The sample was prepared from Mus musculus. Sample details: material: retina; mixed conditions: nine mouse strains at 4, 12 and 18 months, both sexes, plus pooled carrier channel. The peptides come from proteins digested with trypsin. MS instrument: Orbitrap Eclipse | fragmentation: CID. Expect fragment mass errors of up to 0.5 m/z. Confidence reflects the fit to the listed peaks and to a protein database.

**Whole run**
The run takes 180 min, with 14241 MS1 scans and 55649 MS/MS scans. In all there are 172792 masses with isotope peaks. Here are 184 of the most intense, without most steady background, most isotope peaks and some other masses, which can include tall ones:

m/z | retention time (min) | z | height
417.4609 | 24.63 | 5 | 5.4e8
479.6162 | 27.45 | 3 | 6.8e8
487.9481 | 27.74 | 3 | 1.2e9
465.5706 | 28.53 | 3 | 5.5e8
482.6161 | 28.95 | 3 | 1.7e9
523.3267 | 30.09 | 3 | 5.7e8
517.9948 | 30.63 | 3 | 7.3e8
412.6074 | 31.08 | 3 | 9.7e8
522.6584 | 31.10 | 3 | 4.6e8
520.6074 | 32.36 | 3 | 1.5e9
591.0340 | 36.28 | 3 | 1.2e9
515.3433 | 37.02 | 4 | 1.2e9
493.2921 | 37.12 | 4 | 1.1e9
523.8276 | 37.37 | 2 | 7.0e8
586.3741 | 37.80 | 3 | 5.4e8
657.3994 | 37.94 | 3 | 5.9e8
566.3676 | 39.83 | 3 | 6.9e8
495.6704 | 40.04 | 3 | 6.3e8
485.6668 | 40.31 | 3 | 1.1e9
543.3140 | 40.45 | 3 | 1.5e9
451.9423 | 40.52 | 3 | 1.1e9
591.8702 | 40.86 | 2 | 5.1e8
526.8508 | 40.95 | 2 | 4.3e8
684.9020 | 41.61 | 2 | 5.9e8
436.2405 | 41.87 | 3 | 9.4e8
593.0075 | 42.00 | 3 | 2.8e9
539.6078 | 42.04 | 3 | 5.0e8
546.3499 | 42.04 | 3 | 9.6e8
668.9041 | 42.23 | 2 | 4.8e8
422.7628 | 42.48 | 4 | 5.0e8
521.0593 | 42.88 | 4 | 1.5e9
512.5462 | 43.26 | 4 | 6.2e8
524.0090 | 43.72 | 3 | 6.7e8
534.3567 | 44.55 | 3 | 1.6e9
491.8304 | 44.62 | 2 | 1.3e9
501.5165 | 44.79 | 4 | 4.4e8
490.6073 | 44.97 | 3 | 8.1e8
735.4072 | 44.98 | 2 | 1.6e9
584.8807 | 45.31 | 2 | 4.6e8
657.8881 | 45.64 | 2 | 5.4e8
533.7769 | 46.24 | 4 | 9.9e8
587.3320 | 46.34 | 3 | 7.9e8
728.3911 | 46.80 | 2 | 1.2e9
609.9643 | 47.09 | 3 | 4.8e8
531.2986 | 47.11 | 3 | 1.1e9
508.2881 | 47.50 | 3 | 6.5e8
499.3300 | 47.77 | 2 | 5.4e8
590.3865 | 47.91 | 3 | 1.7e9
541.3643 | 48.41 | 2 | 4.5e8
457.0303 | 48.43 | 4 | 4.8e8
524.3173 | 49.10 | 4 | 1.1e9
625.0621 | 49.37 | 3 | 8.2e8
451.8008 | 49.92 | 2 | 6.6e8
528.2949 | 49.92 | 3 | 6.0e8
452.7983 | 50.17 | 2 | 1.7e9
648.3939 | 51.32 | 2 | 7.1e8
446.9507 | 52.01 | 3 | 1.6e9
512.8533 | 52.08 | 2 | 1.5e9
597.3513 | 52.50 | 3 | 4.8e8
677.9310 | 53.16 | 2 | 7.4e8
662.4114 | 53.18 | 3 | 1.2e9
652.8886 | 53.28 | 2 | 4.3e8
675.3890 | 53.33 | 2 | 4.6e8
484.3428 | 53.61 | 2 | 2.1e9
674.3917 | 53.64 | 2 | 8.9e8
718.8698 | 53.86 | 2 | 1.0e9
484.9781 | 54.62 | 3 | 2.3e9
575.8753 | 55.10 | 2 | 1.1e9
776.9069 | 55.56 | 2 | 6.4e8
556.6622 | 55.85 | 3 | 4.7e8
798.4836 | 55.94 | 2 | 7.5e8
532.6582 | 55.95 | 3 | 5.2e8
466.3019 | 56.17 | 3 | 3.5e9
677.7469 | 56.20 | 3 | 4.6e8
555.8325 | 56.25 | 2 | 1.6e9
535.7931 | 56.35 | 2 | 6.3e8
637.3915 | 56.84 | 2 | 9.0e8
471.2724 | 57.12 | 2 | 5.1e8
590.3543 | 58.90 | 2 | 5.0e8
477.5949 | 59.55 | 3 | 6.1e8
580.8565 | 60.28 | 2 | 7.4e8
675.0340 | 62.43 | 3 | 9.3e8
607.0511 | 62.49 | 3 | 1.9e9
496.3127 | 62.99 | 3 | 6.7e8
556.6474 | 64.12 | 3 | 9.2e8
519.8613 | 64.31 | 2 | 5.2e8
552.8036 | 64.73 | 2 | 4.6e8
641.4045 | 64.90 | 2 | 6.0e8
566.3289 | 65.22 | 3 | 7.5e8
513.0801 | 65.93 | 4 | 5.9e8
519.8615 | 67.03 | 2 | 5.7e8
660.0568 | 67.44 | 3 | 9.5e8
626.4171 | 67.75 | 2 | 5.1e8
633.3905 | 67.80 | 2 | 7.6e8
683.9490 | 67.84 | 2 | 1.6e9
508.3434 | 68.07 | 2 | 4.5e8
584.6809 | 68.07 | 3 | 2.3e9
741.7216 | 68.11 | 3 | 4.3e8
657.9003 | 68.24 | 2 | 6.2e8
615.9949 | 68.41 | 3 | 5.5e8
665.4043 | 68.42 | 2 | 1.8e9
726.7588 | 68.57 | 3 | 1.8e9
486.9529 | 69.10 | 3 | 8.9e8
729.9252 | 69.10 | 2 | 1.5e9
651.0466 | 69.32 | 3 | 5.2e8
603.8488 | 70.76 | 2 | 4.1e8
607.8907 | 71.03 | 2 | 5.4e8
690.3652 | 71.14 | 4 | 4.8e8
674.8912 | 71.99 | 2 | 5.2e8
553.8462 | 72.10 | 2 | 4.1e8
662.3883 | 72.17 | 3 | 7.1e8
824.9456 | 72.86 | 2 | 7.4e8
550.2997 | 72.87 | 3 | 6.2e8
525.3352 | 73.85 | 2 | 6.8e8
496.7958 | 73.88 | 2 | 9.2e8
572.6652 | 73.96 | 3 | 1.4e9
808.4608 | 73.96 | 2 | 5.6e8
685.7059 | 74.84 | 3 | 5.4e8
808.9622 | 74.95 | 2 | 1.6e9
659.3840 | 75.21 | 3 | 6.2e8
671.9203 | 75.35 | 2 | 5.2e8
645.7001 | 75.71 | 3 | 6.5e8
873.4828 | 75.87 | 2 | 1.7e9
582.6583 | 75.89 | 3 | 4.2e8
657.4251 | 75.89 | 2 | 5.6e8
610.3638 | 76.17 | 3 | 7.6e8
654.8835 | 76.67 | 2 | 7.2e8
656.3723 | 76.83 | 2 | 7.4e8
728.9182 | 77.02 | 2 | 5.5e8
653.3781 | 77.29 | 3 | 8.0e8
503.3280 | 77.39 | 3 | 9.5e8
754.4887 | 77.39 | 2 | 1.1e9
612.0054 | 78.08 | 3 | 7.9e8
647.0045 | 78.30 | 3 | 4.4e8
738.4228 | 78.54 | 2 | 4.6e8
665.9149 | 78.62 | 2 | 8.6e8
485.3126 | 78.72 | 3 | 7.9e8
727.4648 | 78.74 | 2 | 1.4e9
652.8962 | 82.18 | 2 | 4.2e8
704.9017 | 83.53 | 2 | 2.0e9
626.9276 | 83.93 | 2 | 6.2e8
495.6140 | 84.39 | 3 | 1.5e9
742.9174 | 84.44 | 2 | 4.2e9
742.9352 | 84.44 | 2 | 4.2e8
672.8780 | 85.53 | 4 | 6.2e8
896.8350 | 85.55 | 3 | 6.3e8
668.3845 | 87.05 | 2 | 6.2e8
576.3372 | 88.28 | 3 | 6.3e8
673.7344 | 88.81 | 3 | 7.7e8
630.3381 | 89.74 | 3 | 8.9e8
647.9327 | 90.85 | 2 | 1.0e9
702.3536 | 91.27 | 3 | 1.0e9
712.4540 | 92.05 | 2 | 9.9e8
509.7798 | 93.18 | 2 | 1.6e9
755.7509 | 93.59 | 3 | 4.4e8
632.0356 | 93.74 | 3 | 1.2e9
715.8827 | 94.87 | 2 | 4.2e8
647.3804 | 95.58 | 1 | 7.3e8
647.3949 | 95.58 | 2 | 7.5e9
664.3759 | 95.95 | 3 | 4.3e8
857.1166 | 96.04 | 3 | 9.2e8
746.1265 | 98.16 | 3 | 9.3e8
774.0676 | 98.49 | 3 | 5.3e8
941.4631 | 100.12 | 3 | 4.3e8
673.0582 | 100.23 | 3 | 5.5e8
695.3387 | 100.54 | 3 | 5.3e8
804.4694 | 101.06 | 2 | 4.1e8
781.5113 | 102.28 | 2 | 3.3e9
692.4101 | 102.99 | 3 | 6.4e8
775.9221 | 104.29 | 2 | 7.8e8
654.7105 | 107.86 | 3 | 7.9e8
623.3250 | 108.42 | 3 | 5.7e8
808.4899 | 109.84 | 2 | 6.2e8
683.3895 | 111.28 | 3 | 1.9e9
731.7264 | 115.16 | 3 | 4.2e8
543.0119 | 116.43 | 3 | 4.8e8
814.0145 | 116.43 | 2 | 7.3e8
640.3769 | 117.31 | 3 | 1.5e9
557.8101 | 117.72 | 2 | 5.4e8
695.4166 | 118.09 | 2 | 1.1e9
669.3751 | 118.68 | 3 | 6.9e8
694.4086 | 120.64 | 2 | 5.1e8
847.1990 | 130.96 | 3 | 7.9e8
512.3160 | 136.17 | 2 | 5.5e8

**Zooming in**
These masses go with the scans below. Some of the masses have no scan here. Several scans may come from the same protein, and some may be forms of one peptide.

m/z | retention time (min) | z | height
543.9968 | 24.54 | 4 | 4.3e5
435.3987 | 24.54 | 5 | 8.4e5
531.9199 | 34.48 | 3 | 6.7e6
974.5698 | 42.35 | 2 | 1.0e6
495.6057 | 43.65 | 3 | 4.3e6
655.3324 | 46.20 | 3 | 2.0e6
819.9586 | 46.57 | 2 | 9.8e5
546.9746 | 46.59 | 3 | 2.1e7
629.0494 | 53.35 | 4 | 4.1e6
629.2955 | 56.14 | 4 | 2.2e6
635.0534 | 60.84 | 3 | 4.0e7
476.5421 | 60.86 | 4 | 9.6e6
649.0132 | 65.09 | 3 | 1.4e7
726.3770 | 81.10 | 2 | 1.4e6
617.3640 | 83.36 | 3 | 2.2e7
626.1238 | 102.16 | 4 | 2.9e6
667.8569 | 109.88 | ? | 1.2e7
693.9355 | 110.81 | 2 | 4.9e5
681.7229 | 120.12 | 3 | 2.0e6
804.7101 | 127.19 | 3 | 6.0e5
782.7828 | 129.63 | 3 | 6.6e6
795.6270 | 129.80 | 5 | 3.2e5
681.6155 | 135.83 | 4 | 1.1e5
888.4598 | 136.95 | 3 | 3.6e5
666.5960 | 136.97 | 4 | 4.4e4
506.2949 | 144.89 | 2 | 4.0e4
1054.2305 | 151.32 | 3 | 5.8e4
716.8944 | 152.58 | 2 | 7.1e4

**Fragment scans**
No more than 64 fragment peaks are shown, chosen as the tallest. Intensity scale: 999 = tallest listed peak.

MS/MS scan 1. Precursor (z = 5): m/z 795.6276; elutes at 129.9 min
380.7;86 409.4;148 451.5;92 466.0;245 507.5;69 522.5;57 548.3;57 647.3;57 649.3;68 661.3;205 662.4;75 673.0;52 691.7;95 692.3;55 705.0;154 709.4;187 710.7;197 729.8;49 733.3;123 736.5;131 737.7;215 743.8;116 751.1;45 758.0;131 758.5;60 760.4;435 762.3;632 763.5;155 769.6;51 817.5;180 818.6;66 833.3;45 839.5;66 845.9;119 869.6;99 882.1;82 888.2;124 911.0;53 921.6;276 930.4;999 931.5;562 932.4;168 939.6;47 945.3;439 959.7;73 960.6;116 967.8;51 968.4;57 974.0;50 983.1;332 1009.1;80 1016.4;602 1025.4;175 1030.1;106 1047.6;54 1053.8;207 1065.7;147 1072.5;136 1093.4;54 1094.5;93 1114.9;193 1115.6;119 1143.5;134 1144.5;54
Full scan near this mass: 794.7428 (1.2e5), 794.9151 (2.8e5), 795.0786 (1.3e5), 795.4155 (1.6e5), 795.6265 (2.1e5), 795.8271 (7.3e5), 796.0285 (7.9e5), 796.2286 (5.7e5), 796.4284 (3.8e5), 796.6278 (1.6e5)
Peptide matches:
1. [TMTpro]-VSGLVGPVNPAAC[Carbamidomethyl]RPAELLAQEAGVALVPWGC[Carbamidomethyl]PGTR [60%]
2. anything else [40%]
Peak labels: 548.3 is b3, 647.3 is y6, 661.3 is b4, 662.4 is b4 iso1, 760.4 is b5, 817.5 is b6, 818.6 is b6 iso1, 833.3 is y7, 930.4 is y8, 931.5 is y8 iso1, 1072.5 is y31^3

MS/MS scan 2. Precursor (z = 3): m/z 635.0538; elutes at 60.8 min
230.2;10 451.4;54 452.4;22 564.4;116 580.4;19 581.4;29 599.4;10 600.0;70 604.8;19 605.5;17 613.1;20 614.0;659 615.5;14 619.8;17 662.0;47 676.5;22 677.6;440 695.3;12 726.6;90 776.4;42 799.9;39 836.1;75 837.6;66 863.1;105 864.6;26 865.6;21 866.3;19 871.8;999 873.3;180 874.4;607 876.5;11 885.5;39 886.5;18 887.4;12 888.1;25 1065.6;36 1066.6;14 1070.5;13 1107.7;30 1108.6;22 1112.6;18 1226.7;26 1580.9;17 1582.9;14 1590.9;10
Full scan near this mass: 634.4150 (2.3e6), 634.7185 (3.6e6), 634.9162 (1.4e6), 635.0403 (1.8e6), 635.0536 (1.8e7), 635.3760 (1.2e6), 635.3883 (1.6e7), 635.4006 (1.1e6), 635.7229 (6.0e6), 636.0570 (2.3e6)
Peptide matches:
1. [TMTpro]-FENK[TMTpro]VPEK[TMTpro] [99%]
Peak labels: 451.4 is y1, 564.4 is b4^2, 581.4 is b2, 614.0 is b5^2, 662.0 is y6^2, 677.6 is y3, 726.6 is y7^2, 776.4 is y4, 1226.7 is b5

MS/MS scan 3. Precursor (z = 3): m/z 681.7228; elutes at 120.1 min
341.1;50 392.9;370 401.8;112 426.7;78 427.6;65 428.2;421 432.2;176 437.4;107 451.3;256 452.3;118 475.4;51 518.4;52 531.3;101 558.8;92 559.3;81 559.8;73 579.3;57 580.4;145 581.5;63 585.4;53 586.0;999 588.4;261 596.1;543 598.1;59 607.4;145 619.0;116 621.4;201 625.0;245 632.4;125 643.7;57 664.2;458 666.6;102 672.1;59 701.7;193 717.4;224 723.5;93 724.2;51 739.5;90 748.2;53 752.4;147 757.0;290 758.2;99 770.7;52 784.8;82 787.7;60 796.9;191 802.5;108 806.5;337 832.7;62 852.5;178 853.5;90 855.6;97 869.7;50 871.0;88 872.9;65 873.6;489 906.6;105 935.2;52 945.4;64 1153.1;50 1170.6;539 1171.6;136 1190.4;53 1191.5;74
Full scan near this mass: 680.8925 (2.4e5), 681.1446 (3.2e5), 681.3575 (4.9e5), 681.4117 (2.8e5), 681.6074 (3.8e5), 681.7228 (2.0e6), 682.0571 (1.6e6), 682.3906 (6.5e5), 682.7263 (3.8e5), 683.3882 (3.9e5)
Peptide matches:
1. [TMTpro]-VALITAPQDLWVEAGR [99%]
Peak labels: 432.2 is y4, 475.4 is b2, 531.3 is y5, 586.0 is y10^2, 588.4 is b3, 607.4 is b9^2, 621.4 is y11^2, 664.2 is b10^2, 672.1 is y12^2, 717.4 is y6, 757.0 is b11^2, 802.5 is b5, 806.5 is b12^2, 855.6 is b6-18, 871.0 is b13^2, 873.6 is b6, 906.6 is b14^2, 935.2 is b15^2, 945.4 is y8, 1170.6 is y10, 1171.6 is y10 iso1

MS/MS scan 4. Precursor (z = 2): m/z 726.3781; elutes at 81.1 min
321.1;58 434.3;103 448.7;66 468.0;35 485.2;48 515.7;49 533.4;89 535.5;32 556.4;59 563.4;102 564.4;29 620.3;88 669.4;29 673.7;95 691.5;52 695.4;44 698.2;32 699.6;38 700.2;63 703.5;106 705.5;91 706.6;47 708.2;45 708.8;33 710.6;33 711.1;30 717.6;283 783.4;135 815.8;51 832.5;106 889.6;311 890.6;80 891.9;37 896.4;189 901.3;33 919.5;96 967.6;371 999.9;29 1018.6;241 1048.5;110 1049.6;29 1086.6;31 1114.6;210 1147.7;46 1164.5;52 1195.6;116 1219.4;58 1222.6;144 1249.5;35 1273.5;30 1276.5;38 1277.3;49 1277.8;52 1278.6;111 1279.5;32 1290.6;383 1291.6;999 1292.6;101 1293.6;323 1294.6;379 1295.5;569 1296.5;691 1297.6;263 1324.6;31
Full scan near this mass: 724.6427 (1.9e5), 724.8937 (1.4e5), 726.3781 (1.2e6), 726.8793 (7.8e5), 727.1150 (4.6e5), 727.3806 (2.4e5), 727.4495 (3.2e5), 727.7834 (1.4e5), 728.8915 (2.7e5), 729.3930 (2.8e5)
Peptide matches:
1. [TMTpro]-EEGYLAFYR [99%]
Peak labels: 434.3 is b1, 485.2 is y3, 556.4 is y4, 563.4 is b2, 564.4 is b2 iso1, 620.3 is b3, 669.4 is y5, 717.6 is precursor-18^2, 783.4 is b4, 832.5 is y6, 889.6 is y7, 890.6 is y7 iso1, 896.4 is b5, 967.6 is b6, 1018.6 is y8, 1086.6 is a7, 1114.6 is b7, 1277.8 is b8

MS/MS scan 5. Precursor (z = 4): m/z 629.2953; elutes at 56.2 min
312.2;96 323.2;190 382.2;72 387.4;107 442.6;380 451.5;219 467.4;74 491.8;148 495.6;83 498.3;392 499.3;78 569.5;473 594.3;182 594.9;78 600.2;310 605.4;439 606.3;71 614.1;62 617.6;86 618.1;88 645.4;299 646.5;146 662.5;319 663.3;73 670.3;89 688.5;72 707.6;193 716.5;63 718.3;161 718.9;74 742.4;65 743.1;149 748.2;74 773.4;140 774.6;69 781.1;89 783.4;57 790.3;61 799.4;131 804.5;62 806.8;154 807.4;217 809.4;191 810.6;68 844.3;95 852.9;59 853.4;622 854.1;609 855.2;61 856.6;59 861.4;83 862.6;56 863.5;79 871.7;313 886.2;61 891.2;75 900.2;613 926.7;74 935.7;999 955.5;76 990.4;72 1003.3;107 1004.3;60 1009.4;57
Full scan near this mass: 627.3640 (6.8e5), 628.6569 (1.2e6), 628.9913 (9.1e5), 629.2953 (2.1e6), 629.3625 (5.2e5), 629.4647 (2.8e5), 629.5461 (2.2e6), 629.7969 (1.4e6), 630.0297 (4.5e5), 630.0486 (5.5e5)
Peptide matches:
1. [TMTpro]-NAN[Deamidated]GFPYREEEEGAFGEHR [70%]
2. [TMTpro]-N[Deamidated]ANGFPYREEEEGAFGEHR [30%]
Peak labels for the first candidate: 312.2 is y2, 323.2 is y5^2, 387.4 is y7^2, 498.3 is y4, 499.3 is y4 iso1, 569.5 is y14^3, 605.4 is b3, 606.3 is b3 iso1, 645.4 is y5 or y11^2, 662.5 is b4, 663.3 is b4 iso1, 716.5 is y6, 742.4 is b10^2, 773.4 is y7, 781.1 is b18^3, 806.8 is b11^2, 809.4 is b5, 810.6 is b5 iso1, 853.4 is y14^2, 871.7 is b12^2, 900.2 is b13^2, 935.7 is b14^2, 955.5 is y16^2

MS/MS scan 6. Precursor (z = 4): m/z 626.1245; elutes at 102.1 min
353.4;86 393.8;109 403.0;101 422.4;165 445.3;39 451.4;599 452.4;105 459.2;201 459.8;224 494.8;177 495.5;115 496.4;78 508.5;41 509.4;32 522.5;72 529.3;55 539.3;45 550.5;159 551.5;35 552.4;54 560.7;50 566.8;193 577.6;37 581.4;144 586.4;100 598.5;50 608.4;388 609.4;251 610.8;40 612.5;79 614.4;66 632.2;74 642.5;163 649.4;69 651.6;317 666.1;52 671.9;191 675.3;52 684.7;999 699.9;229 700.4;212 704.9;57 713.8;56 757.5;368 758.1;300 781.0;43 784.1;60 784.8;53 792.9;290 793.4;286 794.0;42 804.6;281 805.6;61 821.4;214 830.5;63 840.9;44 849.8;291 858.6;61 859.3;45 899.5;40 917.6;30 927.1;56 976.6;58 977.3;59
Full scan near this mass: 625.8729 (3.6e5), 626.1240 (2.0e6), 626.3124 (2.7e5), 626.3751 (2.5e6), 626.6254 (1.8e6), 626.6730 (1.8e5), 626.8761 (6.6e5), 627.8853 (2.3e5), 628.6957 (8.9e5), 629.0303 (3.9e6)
Peptide matches:
1. [TMTpro]-FGVPVIADGGIQTVGHVVK[TMTpro] [99%]
Peak labels: 422.4 is y5^2, 451.4 is y1, 550.5 is y2, 551.5 is y2 iso1, 566.8 is y14^3, 586.4 is y8^2, 608.4 is b3, 649.4 is y3, 671.9 is y10^2, 699.9 is y11^2, 757.5 is y12^2, 792.9 is y13^2, 804.6 is b5, 805.6 is b5 iso1, 849.8 is y14^2 or b15-18^2, 917.6 is b6, 927.1 is b16^2

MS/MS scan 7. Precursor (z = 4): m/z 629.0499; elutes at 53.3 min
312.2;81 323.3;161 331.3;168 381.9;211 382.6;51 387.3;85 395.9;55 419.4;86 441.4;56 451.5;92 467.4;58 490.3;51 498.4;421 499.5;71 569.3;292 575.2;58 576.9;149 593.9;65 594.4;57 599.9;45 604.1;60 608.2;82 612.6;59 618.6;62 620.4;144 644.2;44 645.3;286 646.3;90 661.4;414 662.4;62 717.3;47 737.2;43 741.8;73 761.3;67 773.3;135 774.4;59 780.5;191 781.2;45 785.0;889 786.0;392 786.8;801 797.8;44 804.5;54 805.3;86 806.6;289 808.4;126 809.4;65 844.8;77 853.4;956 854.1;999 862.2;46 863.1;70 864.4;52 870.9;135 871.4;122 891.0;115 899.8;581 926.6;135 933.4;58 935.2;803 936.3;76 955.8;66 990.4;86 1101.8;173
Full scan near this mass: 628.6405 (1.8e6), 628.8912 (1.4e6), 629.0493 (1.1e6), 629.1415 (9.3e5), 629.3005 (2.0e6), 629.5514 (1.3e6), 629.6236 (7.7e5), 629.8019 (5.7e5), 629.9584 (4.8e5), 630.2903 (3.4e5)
Peptide matches:
1. [TMTpro]-NANGFPYREEEEGAFGEHR [99%]
Peak labels: 312.2 is y2, 323.3 is y5^2, 331.3 is b4^2, 387.3 is y7^2, 419.4 is b1, 490.3 is b2, 498.4 is y4, 499.5 is y4 iso1, 569.3 is y14^3, 645.3 is y5, 646.3 is y5 iso1, 661.4 is b4, 662.4 is b4 iso1, 741.8 is b10^2, 773.3 is y7, 774.4 is y7 iso1, 780.5 is a5 or b18^3, 805.3 is y13^2, 806.6 is b11^2, 808.4 is b5, 809.4 is b5 iso1, 853.4 is y14^2, 870.9 is b12^2, 899.8 is b13^2, 935.2 is b14^2, 1101.8 is b17^2

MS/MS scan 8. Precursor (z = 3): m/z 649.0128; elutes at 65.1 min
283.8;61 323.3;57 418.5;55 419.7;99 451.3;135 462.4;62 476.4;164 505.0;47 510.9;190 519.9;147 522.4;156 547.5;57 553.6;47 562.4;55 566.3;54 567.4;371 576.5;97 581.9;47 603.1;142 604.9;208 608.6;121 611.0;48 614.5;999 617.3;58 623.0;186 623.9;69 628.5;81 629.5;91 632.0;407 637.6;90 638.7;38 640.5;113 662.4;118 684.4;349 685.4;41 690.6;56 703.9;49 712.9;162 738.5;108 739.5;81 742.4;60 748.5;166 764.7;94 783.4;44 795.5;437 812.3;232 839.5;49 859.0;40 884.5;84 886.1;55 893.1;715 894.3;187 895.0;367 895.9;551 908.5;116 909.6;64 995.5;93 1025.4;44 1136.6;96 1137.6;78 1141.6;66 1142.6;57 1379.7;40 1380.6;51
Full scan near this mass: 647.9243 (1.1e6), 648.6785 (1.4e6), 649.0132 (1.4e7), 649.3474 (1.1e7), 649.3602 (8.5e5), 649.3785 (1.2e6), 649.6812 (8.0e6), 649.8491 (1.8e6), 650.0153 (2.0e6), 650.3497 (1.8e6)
Peptide matches: no reliable match

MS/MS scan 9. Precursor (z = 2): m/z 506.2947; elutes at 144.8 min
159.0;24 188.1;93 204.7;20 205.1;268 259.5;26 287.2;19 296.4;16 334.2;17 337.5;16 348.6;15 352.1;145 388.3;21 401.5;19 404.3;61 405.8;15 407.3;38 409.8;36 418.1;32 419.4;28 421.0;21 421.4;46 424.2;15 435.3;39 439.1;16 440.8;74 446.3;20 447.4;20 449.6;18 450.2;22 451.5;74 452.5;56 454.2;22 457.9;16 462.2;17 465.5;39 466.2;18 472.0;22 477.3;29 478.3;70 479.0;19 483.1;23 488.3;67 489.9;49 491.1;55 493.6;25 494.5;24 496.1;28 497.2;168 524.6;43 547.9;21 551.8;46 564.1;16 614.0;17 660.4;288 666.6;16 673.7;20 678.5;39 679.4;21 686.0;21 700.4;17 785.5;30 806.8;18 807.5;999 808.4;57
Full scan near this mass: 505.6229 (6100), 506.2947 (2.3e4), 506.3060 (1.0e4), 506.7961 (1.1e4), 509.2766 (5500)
Peptide matches: unidentified

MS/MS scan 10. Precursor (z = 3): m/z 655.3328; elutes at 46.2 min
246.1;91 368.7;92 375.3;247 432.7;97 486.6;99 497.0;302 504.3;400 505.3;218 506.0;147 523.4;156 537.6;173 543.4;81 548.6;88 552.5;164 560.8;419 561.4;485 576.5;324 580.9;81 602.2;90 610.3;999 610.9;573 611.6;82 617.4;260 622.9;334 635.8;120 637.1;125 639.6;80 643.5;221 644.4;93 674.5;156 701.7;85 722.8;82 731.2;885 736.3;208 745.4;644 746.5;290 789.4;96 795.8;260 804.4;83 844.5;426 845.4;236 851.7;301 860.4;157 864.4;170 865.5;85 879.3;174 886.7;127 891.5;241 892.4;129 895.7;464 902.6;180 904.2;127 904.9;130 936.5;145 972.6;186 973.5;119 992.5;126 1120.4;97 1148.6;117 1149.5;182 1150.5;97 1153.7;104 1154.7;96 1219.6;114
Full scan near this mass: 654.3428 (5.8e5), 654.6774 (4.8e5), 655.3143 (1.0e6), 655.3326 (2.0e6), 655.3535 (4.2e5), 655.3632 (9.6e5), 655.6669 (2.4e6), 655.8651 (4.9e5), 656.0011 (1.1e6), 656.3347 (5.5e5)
Peptide matches:
1. [TMTpro]-EAAC[Carbamidomethyl]QQQVQIEEAR [99%]
Peak labels: 246.1 is y2, 375.3 is y3, 497.0 is b6^2, 504.3 is y4, 560.8 is b7^2, 576.5 is b3, 610.3 is b8^2, 617.4 is y5, 674.5 is b9^2, 731.2 is b10^2, 736.3 is b4, 745.4 is y6, 746.5 is y6 iso1, 844.5 is y7, 845.4 is y7 iso1, 864.4 is b5, 865.5 is b5 iso1, 886.7 is b13-18^2, 895.7 is b13^2, 972.6 is y8, 973.5 is y8 iso1, 992.5 is b6, 1219.6 is b8

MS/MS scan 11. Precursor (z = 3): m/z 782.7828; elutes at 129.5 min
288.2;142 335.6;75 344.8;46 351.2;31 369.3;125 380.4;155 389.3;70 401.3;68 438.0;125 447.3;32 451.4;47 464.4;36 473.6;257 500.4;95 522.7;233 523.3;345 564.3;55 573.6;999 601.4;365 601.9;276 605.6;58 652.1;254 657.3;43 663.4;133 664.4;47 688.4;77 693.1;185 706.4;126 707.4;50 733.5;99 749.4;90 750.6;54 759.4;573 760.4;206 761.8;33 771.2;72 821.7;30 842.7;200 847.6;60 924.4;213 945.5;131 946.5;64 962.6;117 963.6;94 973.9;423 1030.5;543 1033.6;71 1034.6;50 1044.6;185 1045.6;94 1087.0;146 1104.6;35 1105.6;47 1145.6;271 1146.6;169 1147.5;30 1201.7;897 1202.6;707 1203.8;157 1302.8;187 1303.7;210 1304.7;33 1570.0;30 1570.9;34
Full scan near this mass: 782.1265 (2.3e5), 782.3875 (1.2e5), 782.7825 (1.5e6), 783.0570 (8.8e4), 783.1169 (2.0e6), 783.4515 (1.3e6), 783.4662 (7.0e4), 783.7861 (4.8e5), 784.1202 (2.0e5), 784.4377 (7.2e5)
Peptide matches:
1. [TMTpro]-AAGTTAPAVTPAADALYVLLR [99%]
Peak labels: 288.2 is y2, 401.3 is y3, 438.0 is b7^2, 447.3 is b2, 500.4 is y4, 564.3 is b10-18^2, 573.6 is b10^2, 601.4 is y11^2, 652.1 is y12^2, 657.3 is b12^2, 663.4 is y5, 664.4 is y5 iso1, 688.4 is b5-18, 693.1 is b13^2, 706.4 is b5, 707.4 is b5 iso1, 759.4 is b6-18, 760.4 is b6-18 iso1, 842.7 is b16^2, 847.6 is y7, 924.4 is b17^2, 945.5 is b8, 946.5 is b8 iso1, 962.6 is y8, 973.9 is b18^2, 1030.5 is b19^2, 1033.6 is y9, 1034.6 is y9 iso1, 1044.6 is b9, 1045.6 is b9 iso1, 1087.0 is b20^2, 1104.6 is y10, 1145.6 is b10, 1146.6 is b10 iso1, 1201.7 is y11, 1202.6 is y11 iso1, 1302.8 is y12, 1570.0 is y15, 1570.9 is b15

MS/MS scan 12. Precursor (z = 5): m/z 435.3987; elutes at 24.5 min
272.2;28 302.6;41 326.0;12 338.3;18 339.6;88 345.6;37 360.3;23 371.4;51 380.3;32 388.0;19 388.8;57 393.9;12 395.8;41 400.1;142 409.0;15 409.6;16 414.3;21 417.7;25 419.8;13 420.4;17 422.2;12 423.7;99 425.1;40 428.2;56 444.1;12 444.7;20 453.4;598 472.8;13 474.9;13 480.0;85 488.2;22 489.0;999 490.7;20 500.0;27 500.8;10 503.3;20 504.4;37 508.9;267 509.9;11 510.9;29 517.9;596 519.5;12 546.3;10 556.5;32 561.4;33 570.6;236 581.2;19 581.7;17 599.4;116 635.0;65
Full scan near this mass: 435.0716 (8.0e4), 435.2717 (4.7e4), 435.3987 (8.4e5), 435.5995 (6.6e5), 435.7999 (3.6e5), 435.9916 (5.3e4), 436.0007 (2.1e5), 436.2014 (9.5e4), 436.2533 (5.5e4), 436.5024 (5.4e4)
Peptide matches:
1. [TMTpro]-HYNGEAYEDDEHHPR [99%]
Peak labels: 272.2 is y2, 400.1 is y9^3, 414.3 is a1, 423.7 is y10^3, 453.4 is y7^2 or b5^2, 489.0 is b6^2, 508.9 is y8-18^2, 517.9 is y8^2, 570.6 is b7^2, 599.4 is y9^2

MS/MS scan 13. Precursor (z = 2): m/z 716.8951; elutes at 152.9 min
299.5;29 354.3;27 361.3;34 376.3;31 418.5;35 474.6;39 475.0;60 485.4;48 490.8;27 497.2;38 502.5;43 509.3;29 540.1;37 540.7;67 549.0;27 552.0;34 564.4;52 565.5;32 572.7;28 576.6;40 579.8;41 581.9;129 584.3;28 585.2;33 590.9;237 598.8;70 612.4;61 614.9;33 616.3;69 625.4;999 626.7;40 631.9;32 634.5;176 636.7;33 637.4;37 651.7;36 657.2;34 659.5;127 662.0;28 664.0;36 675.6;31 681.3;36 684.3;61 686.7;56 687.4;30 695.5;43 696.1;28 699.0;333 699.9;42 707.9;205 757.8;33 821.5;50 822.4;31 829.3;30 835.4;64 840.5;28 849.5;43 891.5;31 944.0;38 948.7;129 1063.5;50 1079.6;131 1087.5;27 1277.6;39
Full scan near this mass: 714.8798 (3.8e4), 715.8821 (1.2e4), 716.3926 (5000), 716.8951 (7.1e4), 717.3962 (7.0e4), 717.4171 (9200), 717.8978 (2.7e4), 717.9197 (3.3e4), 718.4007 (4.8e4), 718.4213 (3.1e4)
Peptide matches:
1. [TMTpro]-GFVNILMTSF [70%]
2. anything else [30%]
Peak labels: 354.3 is y3, 485.4 is y4, 509.3 is b2, 707.9 is precursor-18^2, 835.4 is b5, 948.7 is b6, 1079.6 is b7

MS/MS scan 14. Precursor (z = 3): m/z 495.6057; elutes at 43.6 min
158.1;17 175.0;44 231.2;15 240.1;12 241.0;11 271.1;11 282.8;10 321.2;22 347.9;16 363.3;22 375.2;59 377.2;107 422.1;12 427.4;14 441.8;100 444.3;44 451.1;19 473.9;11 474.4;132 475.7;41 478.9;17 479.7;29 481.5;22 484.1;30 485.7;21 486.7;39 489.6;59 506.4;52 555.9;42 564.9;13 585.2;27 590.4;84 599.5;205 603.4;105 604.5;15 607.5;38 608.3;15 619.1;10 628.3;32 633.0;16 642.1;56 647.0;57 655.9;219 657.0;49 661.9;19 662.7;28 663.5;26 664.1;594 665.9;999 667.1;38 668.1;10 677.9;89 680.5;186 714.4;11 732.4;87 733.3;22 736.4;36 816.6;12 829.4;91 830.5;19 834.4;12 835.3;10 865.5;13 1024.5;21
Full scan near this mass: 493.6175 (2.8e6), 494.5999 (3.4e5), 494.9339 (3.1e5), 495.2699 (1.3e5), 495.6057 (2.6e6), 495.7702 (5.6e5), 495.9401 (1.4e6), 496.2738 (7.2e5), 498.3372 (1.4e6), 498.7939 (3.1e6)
Peptide matches:
1. [TMTpro]-RYEEEVSLR [99%]
Peak labels: 175.0 is y1, 375.2 is y3, 377.2 is b3^2, 441.8 is b4^2, 474.4 is y4, 506.4 is b5^2, 555.9 is b6^2, 590.4 is b7-18^2, 599.5 is b7^2, 603.4 is y5, 604.5 is y5 iso1, 607.5 is b2-17, 608.3 is b2-17 iso1, 647.0 is b8-18^2, 655.9 is b8^2, 732.4 is y6, 733.3 is y6 iso1, 736.4 is b3-17, 1024.5 is y8

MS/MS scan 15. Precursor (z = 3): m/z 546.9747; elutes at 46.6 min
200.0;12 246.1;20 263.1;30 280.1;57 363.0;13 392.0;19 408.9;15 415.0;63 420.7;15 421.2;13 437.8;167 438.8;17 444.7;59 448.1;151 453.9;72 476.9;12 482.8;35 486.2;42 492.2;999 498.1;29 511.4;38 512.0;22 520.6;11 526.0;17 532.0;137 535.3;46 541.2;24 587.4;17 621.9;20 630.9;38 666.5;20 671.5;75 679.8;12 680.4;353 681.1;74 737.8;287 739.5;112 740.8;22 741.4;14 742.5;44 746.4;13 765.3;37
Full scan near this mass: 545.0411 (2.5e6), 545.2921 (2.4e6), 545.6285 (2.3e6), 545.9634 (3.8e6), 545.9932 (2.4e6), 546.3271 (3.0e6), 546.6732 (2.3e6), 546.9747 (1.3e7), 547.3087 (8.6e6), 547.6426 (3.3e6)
Peptide matches:
1. [TMTpro]-K[TMTpro]HPDSSVNF [99%]
Peak labels: 263.1 is y2-17, 280.1 is y2, 437.8 is b2^2, 448.1 is b7-18^3 or y4-18, 492.2 is b8^3, 541.2 is precursor-18^3, 630.9 is b6^2, 680.4 is b7^2, 737.8 is b8^2, 765.3 is y7

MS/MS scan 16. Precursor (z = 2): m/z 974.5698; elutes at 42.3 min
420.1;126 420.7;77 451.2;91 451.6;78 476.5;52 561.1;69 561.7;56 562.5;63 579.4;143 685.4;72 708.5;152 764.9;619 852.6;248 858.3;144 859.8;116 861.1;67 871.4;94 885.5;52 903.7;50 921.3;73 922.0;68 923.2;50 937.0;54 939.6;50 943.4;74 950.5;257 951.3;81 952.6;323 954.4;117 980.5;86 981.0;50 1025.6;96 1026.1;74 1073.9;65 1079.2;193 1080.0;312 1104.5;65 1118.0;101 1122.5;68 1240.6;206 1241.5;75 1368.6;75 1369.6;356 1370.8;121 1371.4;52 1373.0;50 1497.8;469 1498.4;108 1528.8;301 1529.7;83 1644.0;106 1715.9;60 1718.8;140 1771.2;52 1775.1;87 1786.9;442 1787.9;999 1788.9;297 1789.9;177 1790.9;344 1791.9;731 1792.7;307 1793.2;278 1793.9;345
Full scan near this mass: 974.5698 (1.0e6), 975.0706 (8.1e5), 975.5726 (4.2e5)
Peptide matches:
1. [TMTpro]-DK[TMTpro]QPYEQK[TMTpro] [99%]
Peak labels: 420.1 is b1, 451.2 is y1, 562.5 is y2-17, 579.4 is y2, 685.4 is b6^2, 708.5 is y3, 764.9 is y7^2, 852.6 is b2, 871.4 is y4, 950.5 is y5-18, 951.3 is y5-18 iso1, 952.6 is a3, 980.5 is b3, 1240.6 is b5, 1241.5 is b5 iso1, 1369.6 is b6, 1370.8 is b6 iso1, 1497.8 is b7, 1528.8 is y7, 1529.7 is y7 iso1

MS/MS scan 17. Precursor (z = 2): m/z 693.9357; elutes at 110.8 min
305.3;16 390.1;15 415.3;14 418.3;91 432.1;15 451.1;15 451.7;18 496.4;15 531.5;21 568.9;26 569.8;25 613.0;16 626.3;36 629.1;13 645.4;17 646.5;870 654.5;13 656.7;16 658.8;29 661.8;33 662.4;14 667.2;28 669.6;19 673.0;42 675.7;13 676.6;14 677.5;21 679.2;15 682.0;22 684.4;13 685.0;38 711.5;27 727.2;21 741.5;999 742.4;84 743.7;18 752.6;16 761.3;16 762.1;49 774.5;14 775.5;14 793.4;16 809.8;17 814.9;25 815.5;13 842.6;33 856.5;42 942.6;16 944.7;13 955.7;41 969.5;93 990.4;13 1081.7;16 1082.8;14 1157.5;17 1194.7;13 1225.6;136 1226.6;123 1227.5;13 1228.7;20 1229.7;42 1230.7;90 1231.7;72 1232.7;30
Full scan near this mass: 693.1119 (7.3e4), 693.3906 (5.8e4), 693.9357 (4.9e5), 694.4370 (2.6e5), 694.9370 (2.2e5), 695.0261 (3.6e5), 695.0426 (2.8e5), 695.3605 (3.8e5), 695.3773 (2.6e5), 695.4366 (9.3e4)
Peptide matches:
1. [TMTpro]-LLDPVLGSLR [99%]
Peak labels: 418.3 is b1, 531.5 is b2, 626.3 is y6-18, 646.5 is b3, 685.0 is precursor-18^2, 741.5 is y7, 742.4 is y7 iso1, 842.6 is b5, 856.5 is y8, 955.7 is b6, 969.5 is y9

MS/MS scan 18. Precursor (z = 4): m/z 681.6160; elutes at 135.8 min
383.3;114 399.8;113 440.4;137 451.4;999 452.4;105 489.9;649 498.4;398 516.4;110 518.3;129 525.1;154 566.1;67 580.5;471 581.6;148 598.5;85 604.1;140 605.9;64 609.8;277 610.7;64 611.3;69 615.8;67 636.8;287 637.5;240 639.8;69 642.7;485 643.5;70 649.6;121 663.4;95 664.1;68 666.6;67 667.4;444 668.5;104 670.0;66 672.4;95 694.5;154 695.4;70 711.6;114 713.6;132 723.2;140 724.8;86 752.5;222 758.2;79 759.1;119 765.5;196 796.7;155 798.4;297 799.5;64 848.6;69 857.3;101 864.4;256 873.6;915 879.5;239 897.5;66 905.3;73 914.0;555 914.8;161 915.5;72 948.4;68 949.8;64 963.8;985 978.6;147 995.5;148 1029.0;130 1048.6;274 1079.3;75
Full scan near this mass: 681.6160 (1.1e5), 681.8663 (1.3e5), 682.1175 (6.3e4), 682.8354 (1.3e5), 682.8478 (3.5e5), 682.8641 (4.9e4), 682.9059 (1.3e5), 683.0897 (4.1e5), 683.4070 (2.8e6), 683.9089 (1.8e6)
Peptide matches:
1. [TMTpro]-YILANVGDQFC[Carbamidomethyl]QLVMSEK[TMTpro] [99%]
Peak labels: 399.8 is y4^2, 451.4 is y1, 452.4 is y1 iso1, 489.9 is b6^2, 580.5 is y2, 581.6 is y2 iso1, 639.8 is b9^2, 666.6 is a3, 667.4 is y3, 668.5 is y3 iso1, 694.5 is b3, 695.4 is b3 iso1, 713.6 is b10^2, 723.2 is y9^2, 765.5 is b4, 798.4 is y4, 799.5 is y4 iso1, 848.6 is b12-18^2, 873.6 is y12^2, 879.5 is b5 or y5-18, 897.5 is y5, 914.0 is b13^2, 963.8 is b14^2, 978.6 is b6, 1029.0 is b15^2

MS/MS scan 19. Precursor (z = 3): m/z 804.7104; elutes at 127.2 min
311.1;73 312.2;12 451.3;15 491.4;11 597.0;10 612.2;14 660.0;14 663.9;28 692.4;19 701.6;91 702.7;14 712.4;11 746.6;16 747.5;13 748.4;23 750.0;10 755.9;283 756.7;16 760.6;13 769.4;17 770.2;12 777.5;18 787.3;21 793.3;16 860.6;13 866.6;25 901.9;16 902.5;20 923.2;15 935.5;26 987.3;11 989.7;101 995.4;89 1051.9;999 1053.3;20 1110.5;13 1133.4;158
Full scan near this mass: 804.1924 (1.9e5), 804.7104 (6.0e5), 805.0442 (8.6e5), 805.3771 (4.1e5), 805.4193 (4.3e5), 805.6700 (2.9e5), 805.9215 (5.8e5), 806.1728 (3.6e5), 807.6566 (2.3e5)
Peptide matches:
1. [TMTpro]-EAELLC[Carbamidomethyl]WEDSAGHWLYE [80%]
2. anything else [20%]
Peak labels: 311.1 is y2, 989.7 is y16^2, 995.4 is b14^2, 1051.9 is b15^2, 1133.4 is b16^2

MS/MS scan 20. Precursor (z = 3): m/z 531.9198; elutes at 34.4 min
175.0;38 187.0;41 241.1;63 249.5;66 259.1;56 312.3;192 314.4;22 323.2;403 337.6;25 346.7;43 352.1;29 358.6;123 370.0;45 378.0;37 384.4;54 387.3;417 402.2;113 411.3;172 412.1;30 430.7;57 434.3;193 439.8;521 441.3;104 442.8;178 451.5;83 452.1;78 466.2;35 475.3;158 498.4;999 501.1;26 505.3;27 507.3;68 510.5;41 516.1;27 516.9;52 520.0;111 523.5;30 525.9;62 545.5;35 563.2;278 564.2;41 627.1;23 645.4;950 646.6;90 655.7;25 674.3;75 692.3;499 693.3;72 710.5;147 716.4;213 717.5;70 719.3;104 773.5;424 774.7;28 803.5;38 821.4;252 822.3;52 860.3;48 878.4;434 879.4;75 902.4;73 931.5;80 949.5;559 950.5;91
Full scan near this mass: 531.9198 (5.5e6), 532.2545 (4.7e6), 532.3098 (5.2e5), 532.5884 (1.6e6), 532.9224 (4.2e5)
Against scan 7, this peptide measures about 919.43 Da lighter. Recurring here: scan 7's y2, y4, y5, y5^2, y7 and y7^2. Moved by the same mass, divided by the ion's charge: scan 7's b12^2 to 411.3 (b4^2 here), b13^2 to 439.8 (b5^2 here), b14^2 to 475.3 (b6^2 here).
Peptide matches:
1. [TMTpro]-EEEEGAFGEHR [99%]
Peak labels: 312.3 is y2, 323.2 is y5^2, 358.6 is y6^2, 387.3 is y7^2, 411.3 is b4^2, 434.3 is b1, 439.8 is b5^2, 441.3 is y3, 442.8 is y8-18^2, 475.3 is b6^2, 498.4 is y4, 563.2 is b2, 564.2 is b2 iso1, 645.4 is y5, 646.6 is y5 iso1, 692.3 is b3, 693.3 is b3 iso1, 710.5 is b10^2, 716.4 is y6, 717.5 is y6 iso1, 773.5 is y7, 774.7 is y7 iso1, 803.5 is b4-18, 821.4 is b4, 822.3 is b4 iso1, 878.4 is b5, 879.4 is b5 iso1, 902.4 is y8, 931.5 is b6-18, 949.5 is b6, 950.5 is b6 iso1

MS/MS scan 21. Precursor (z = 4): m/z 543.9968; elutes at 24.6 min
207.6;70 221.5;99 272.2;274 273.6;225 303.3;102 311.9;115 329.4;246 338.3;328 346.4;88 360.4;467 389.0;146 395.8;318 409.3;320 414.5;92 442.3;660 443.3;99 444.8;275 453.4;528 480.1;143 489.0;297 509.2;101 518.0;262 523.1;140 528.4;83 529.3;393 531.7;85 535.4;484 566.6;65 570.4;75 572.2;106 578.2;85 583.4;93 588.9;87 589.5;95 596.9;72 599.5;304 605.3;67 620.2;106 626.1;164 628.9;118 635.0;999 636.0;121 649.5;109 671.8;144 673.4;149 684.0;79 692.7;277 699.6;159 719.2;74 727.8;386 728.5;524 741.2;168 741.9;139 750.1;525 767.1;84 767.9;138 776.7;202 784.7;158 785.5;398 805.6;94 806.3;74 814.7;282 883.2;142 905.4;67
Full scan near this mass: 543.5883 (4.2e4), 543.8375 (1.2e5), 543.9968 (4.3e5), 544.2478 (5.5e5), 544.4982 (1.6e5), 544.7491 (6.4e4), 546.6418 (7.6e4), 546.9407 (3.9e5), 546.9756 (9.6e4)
Same neutral mass as scan 12, at another charge and at about the same time. Shared peaks include scan 12's b6^2, b7^2, y2, y8^2 and y9^2.
Peptide matches:
1. [TMTpro]-HYNGEAYEDDEHHPR [99%]
Peak labels: 272.2 is y2, 303.3 is b2^2, 338.3 is y5^2, 360.4 is b3^2, 389.0 is b4^2, 395.8 is y6^2, 409.3 is y3, 442.3 is b1, 443.3 is b1 iso1, 453.4 is y7^2 or b5^2, 489.0 is b6^2, 518.0 is y8^2, 528.4 is y4-18, 570.4 is b7^2, 599.5 is y9^2, 605.3 is b2, 635.0 is y10^2 or b8^2, 692.7 is b9^2, 699.6 is y11^2, 727.8 is y12^2, 750.1 is b10^2, 784.7 is y13^2, 814.7 is b11^2, 883.2 is b12^2

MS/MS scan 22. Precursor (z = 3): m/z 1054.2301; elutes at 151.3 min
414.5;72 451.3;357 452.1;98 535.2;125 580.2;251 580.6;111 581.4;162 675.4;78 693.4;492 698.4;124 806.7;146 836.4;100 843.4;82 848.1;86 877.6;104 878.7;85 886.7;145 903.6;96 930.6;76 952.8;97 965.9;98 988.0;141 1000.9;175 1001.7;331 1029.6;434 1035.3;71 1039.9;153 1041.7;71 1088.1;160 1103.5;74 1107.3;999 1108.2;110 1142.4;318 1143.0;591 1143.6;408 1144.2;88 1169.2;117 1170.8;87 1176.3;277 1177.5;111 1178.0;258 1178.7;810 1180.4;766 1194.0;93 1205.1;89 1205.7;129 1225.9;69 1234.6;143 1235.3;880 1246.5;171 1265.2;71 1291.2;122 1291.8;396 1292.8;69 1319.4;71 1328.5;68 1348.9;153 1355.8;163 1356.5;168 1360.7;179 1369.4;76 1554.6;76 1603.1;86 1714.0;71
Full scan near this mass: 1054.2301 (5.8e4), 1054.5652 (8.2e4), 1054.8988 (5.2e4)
Peptide matches:
1. [TMTpro]-MVYSTC[Carbamidomethyl]SLNPVEDEAVIAALLEK[TMTpro] [99%]
Peak labels: 451.3 is y1, 535.2 is b2, 580.2 is y2, 675.4 is y3-18, 693.4 is y3, 698.4 is b3, 806.7 is y4, 843.4 is b12^2 or y13-18^2, 877.6 is y5, 930.6 is y6-18, 965.9 is b14^2, 1000.9 is b15^2, 1041.7 is b16-18^2, 1107.3 is b17^2, 1143.0 is b18^2, 1169.2 is b19-18^2, 1178.0 is b19^2, 1225.9 is b20-18^2, 1234.6 is b20^2, 1246.5 is b8, 1291.2 is b21^2, 1355.8 is b22^2, 1360.7 is y10 or b9

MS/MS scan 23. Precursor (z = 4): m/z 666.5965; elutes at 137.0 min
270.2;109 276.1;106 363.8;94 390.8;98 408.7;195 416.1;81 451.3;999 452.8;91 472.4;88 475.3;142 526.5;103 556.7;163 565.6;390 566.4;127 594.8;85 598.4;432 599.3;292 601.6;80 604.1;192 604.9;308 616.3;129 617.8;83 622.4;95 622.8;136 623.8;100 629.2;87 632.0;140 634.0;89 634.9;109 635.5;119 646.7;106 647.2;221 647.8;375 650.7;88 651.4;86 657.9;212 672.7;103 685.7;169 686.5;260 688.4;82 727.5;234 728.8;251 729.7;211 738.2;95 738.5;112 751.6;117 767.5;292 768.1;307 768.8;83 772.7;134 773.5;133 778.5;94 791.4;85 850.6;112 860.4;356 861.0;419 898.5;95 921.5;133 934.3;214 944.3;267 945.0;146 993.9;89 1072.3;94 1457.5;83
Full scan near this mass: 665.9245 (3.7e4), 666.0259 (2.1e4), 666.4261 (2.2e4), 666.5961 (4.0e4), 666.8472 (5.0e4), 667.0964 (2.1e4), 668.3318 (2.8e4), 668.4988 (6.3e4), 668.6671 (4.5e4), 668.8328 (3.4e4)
Peptide matches:
1. [TMTpro]-FGC[Carbamidomethyl]FQWYYPELAAQFK[TMTpro] [90%]
Peak labels: 363.8 is y3^2, 451.3 is y1, 598.4 is y2, 604.9 is y8^2, 651.4 is b3-18, 728.8 is b8^2, 767.5 is y10^2, 860.4 is y11^2, 898.5 is b11^2, 934.3 is b12^2, 944.3 is b5

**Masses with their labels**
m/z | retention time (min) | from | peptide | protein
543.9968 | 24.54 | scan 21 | [TMTpro]-HYNGEAYEDDEHHPR | Dnaja1
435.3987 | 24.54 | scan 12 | [TMTpro]-HYNGEAYEDDEHHPR | Dnaja1
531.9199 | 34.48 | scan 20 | [TMTpro]-EEEEGAFGEHR | Map2
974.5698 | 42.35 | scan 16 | [TMTpro]-DK[TMTpro]QPYEQK[TMTpro] | Hmgb2
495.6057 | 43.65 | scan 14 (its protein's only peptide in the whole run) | [TMTpro]-RYEEEVSLR | Krt81 (or a close relative), a contaminant (rests on one peptide)
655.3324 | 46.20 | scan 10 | [TMTpro]-EAAC[Carbamidomethyl]QQQVQIEEAR | Agrn
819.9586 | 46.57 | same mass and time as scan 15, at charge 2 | [TMTpro]-K[TMTpro]HPDSSVNF | Hmgb2
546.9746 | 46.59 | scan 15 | [TMTpro]-K[TMTpro]HPDSSVNF | Hmgb2
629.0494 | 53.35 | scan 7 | [TMTpro]-NANGFPYREEEEGAFGEHR | Map2
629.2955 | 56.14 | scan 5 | [TMTpro]-NAN[Deamidated]GFPYREEEEGAFGEHR (site uncertain) | Map2
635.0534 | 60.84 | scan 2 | [TMTpro]-FENK[TMTpro]VPEK[TMTpro] | Cox7a2
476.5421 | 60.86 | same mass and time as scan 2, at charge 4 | [TMTpro]-FENK[TMTpro]VPEK[TMTpro] | Cox7a2
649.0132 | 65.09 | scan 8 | not assigned | -
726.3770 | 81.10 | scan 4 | [TMTpro]-EEGYLAFYR | Slc25a33
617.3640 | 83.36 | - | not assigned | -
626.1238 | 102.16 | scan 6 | [TMTpro]-FGVPVIADGGIQTVGHVVK[TMTpro] | Impdh1
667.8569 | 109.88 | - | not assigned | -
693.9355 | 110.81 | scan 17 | [TMTpro]-LLDPVLGSLR | Gucy2e
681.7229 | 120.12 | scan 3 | [TMTpro]-VALITAPQDLWVEAGR | Gucy2e
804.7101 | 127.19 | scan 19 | [TMTpro]-EAELLC[Carbamidomethyl]WEDSAGHWLYE (uncertain) | Nme3, if the peptide is right
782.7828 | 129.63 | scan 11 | [TMTpro]-AAGTTAPAVTPAADALYVLLR | Gucy2e
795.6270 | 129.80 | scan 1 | [TMTpro]-VSGLVGPVNPAAC[Carbamidomethyl]RPAELLAQEAGVALVPWGC[Carbamidomethyl]PGTR (uncertain) | Gucy2e, if the peptide is right
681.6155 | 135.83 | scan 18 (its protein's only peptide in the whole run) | [TMTpro]-YILANVGDQFC[Carbamidomethyl]QLVMSEK[TMTpro] | Kdm3b (rests on one peptide)
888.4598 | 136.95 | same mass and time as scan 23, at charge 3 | [TMTpro]-FGC[Carbamidomethyl]FQWYYPELAAQFK[TMTpro] | Rp2
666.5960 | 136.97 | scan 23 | [TMTpro]-FGC[Carbamidomethyl]FQWYYPELAAQFK[TMTpro] | Rp2
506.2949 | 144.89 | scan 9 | not assigned | -
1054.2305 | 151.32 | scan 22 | [TMTpro]-MVYSTC[Carbamidomethyl]SLNPVEDEAVIAALLEK[TMTpro] | Nsun2
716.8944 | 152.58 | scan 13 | [TMTpro]-GFVNILMTSF (uncertain) | Eif4g2, if the peptide is right

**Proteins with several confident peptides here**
- Scans 3, 11 and 17: 3 peptides of Retinal guanylyl cyclase 1 (Gucy2e, P52785). These scans cover residues 160-180, 187-202 and 422-431 of its 1108 residues. Scan 1 may belong here too.
- Scans 5, 7 and 20: 2 peptides of Microtubule-associated protein 2 (Map2, P20357). These scans cover residues 44-62 of its 1828 residues.
- Scans 15 and 16: 2 peptides of High mobility group protein B2 (Hmgb2, P30681). These scans cover residues 30-38 and 140-147 of its 210 residues.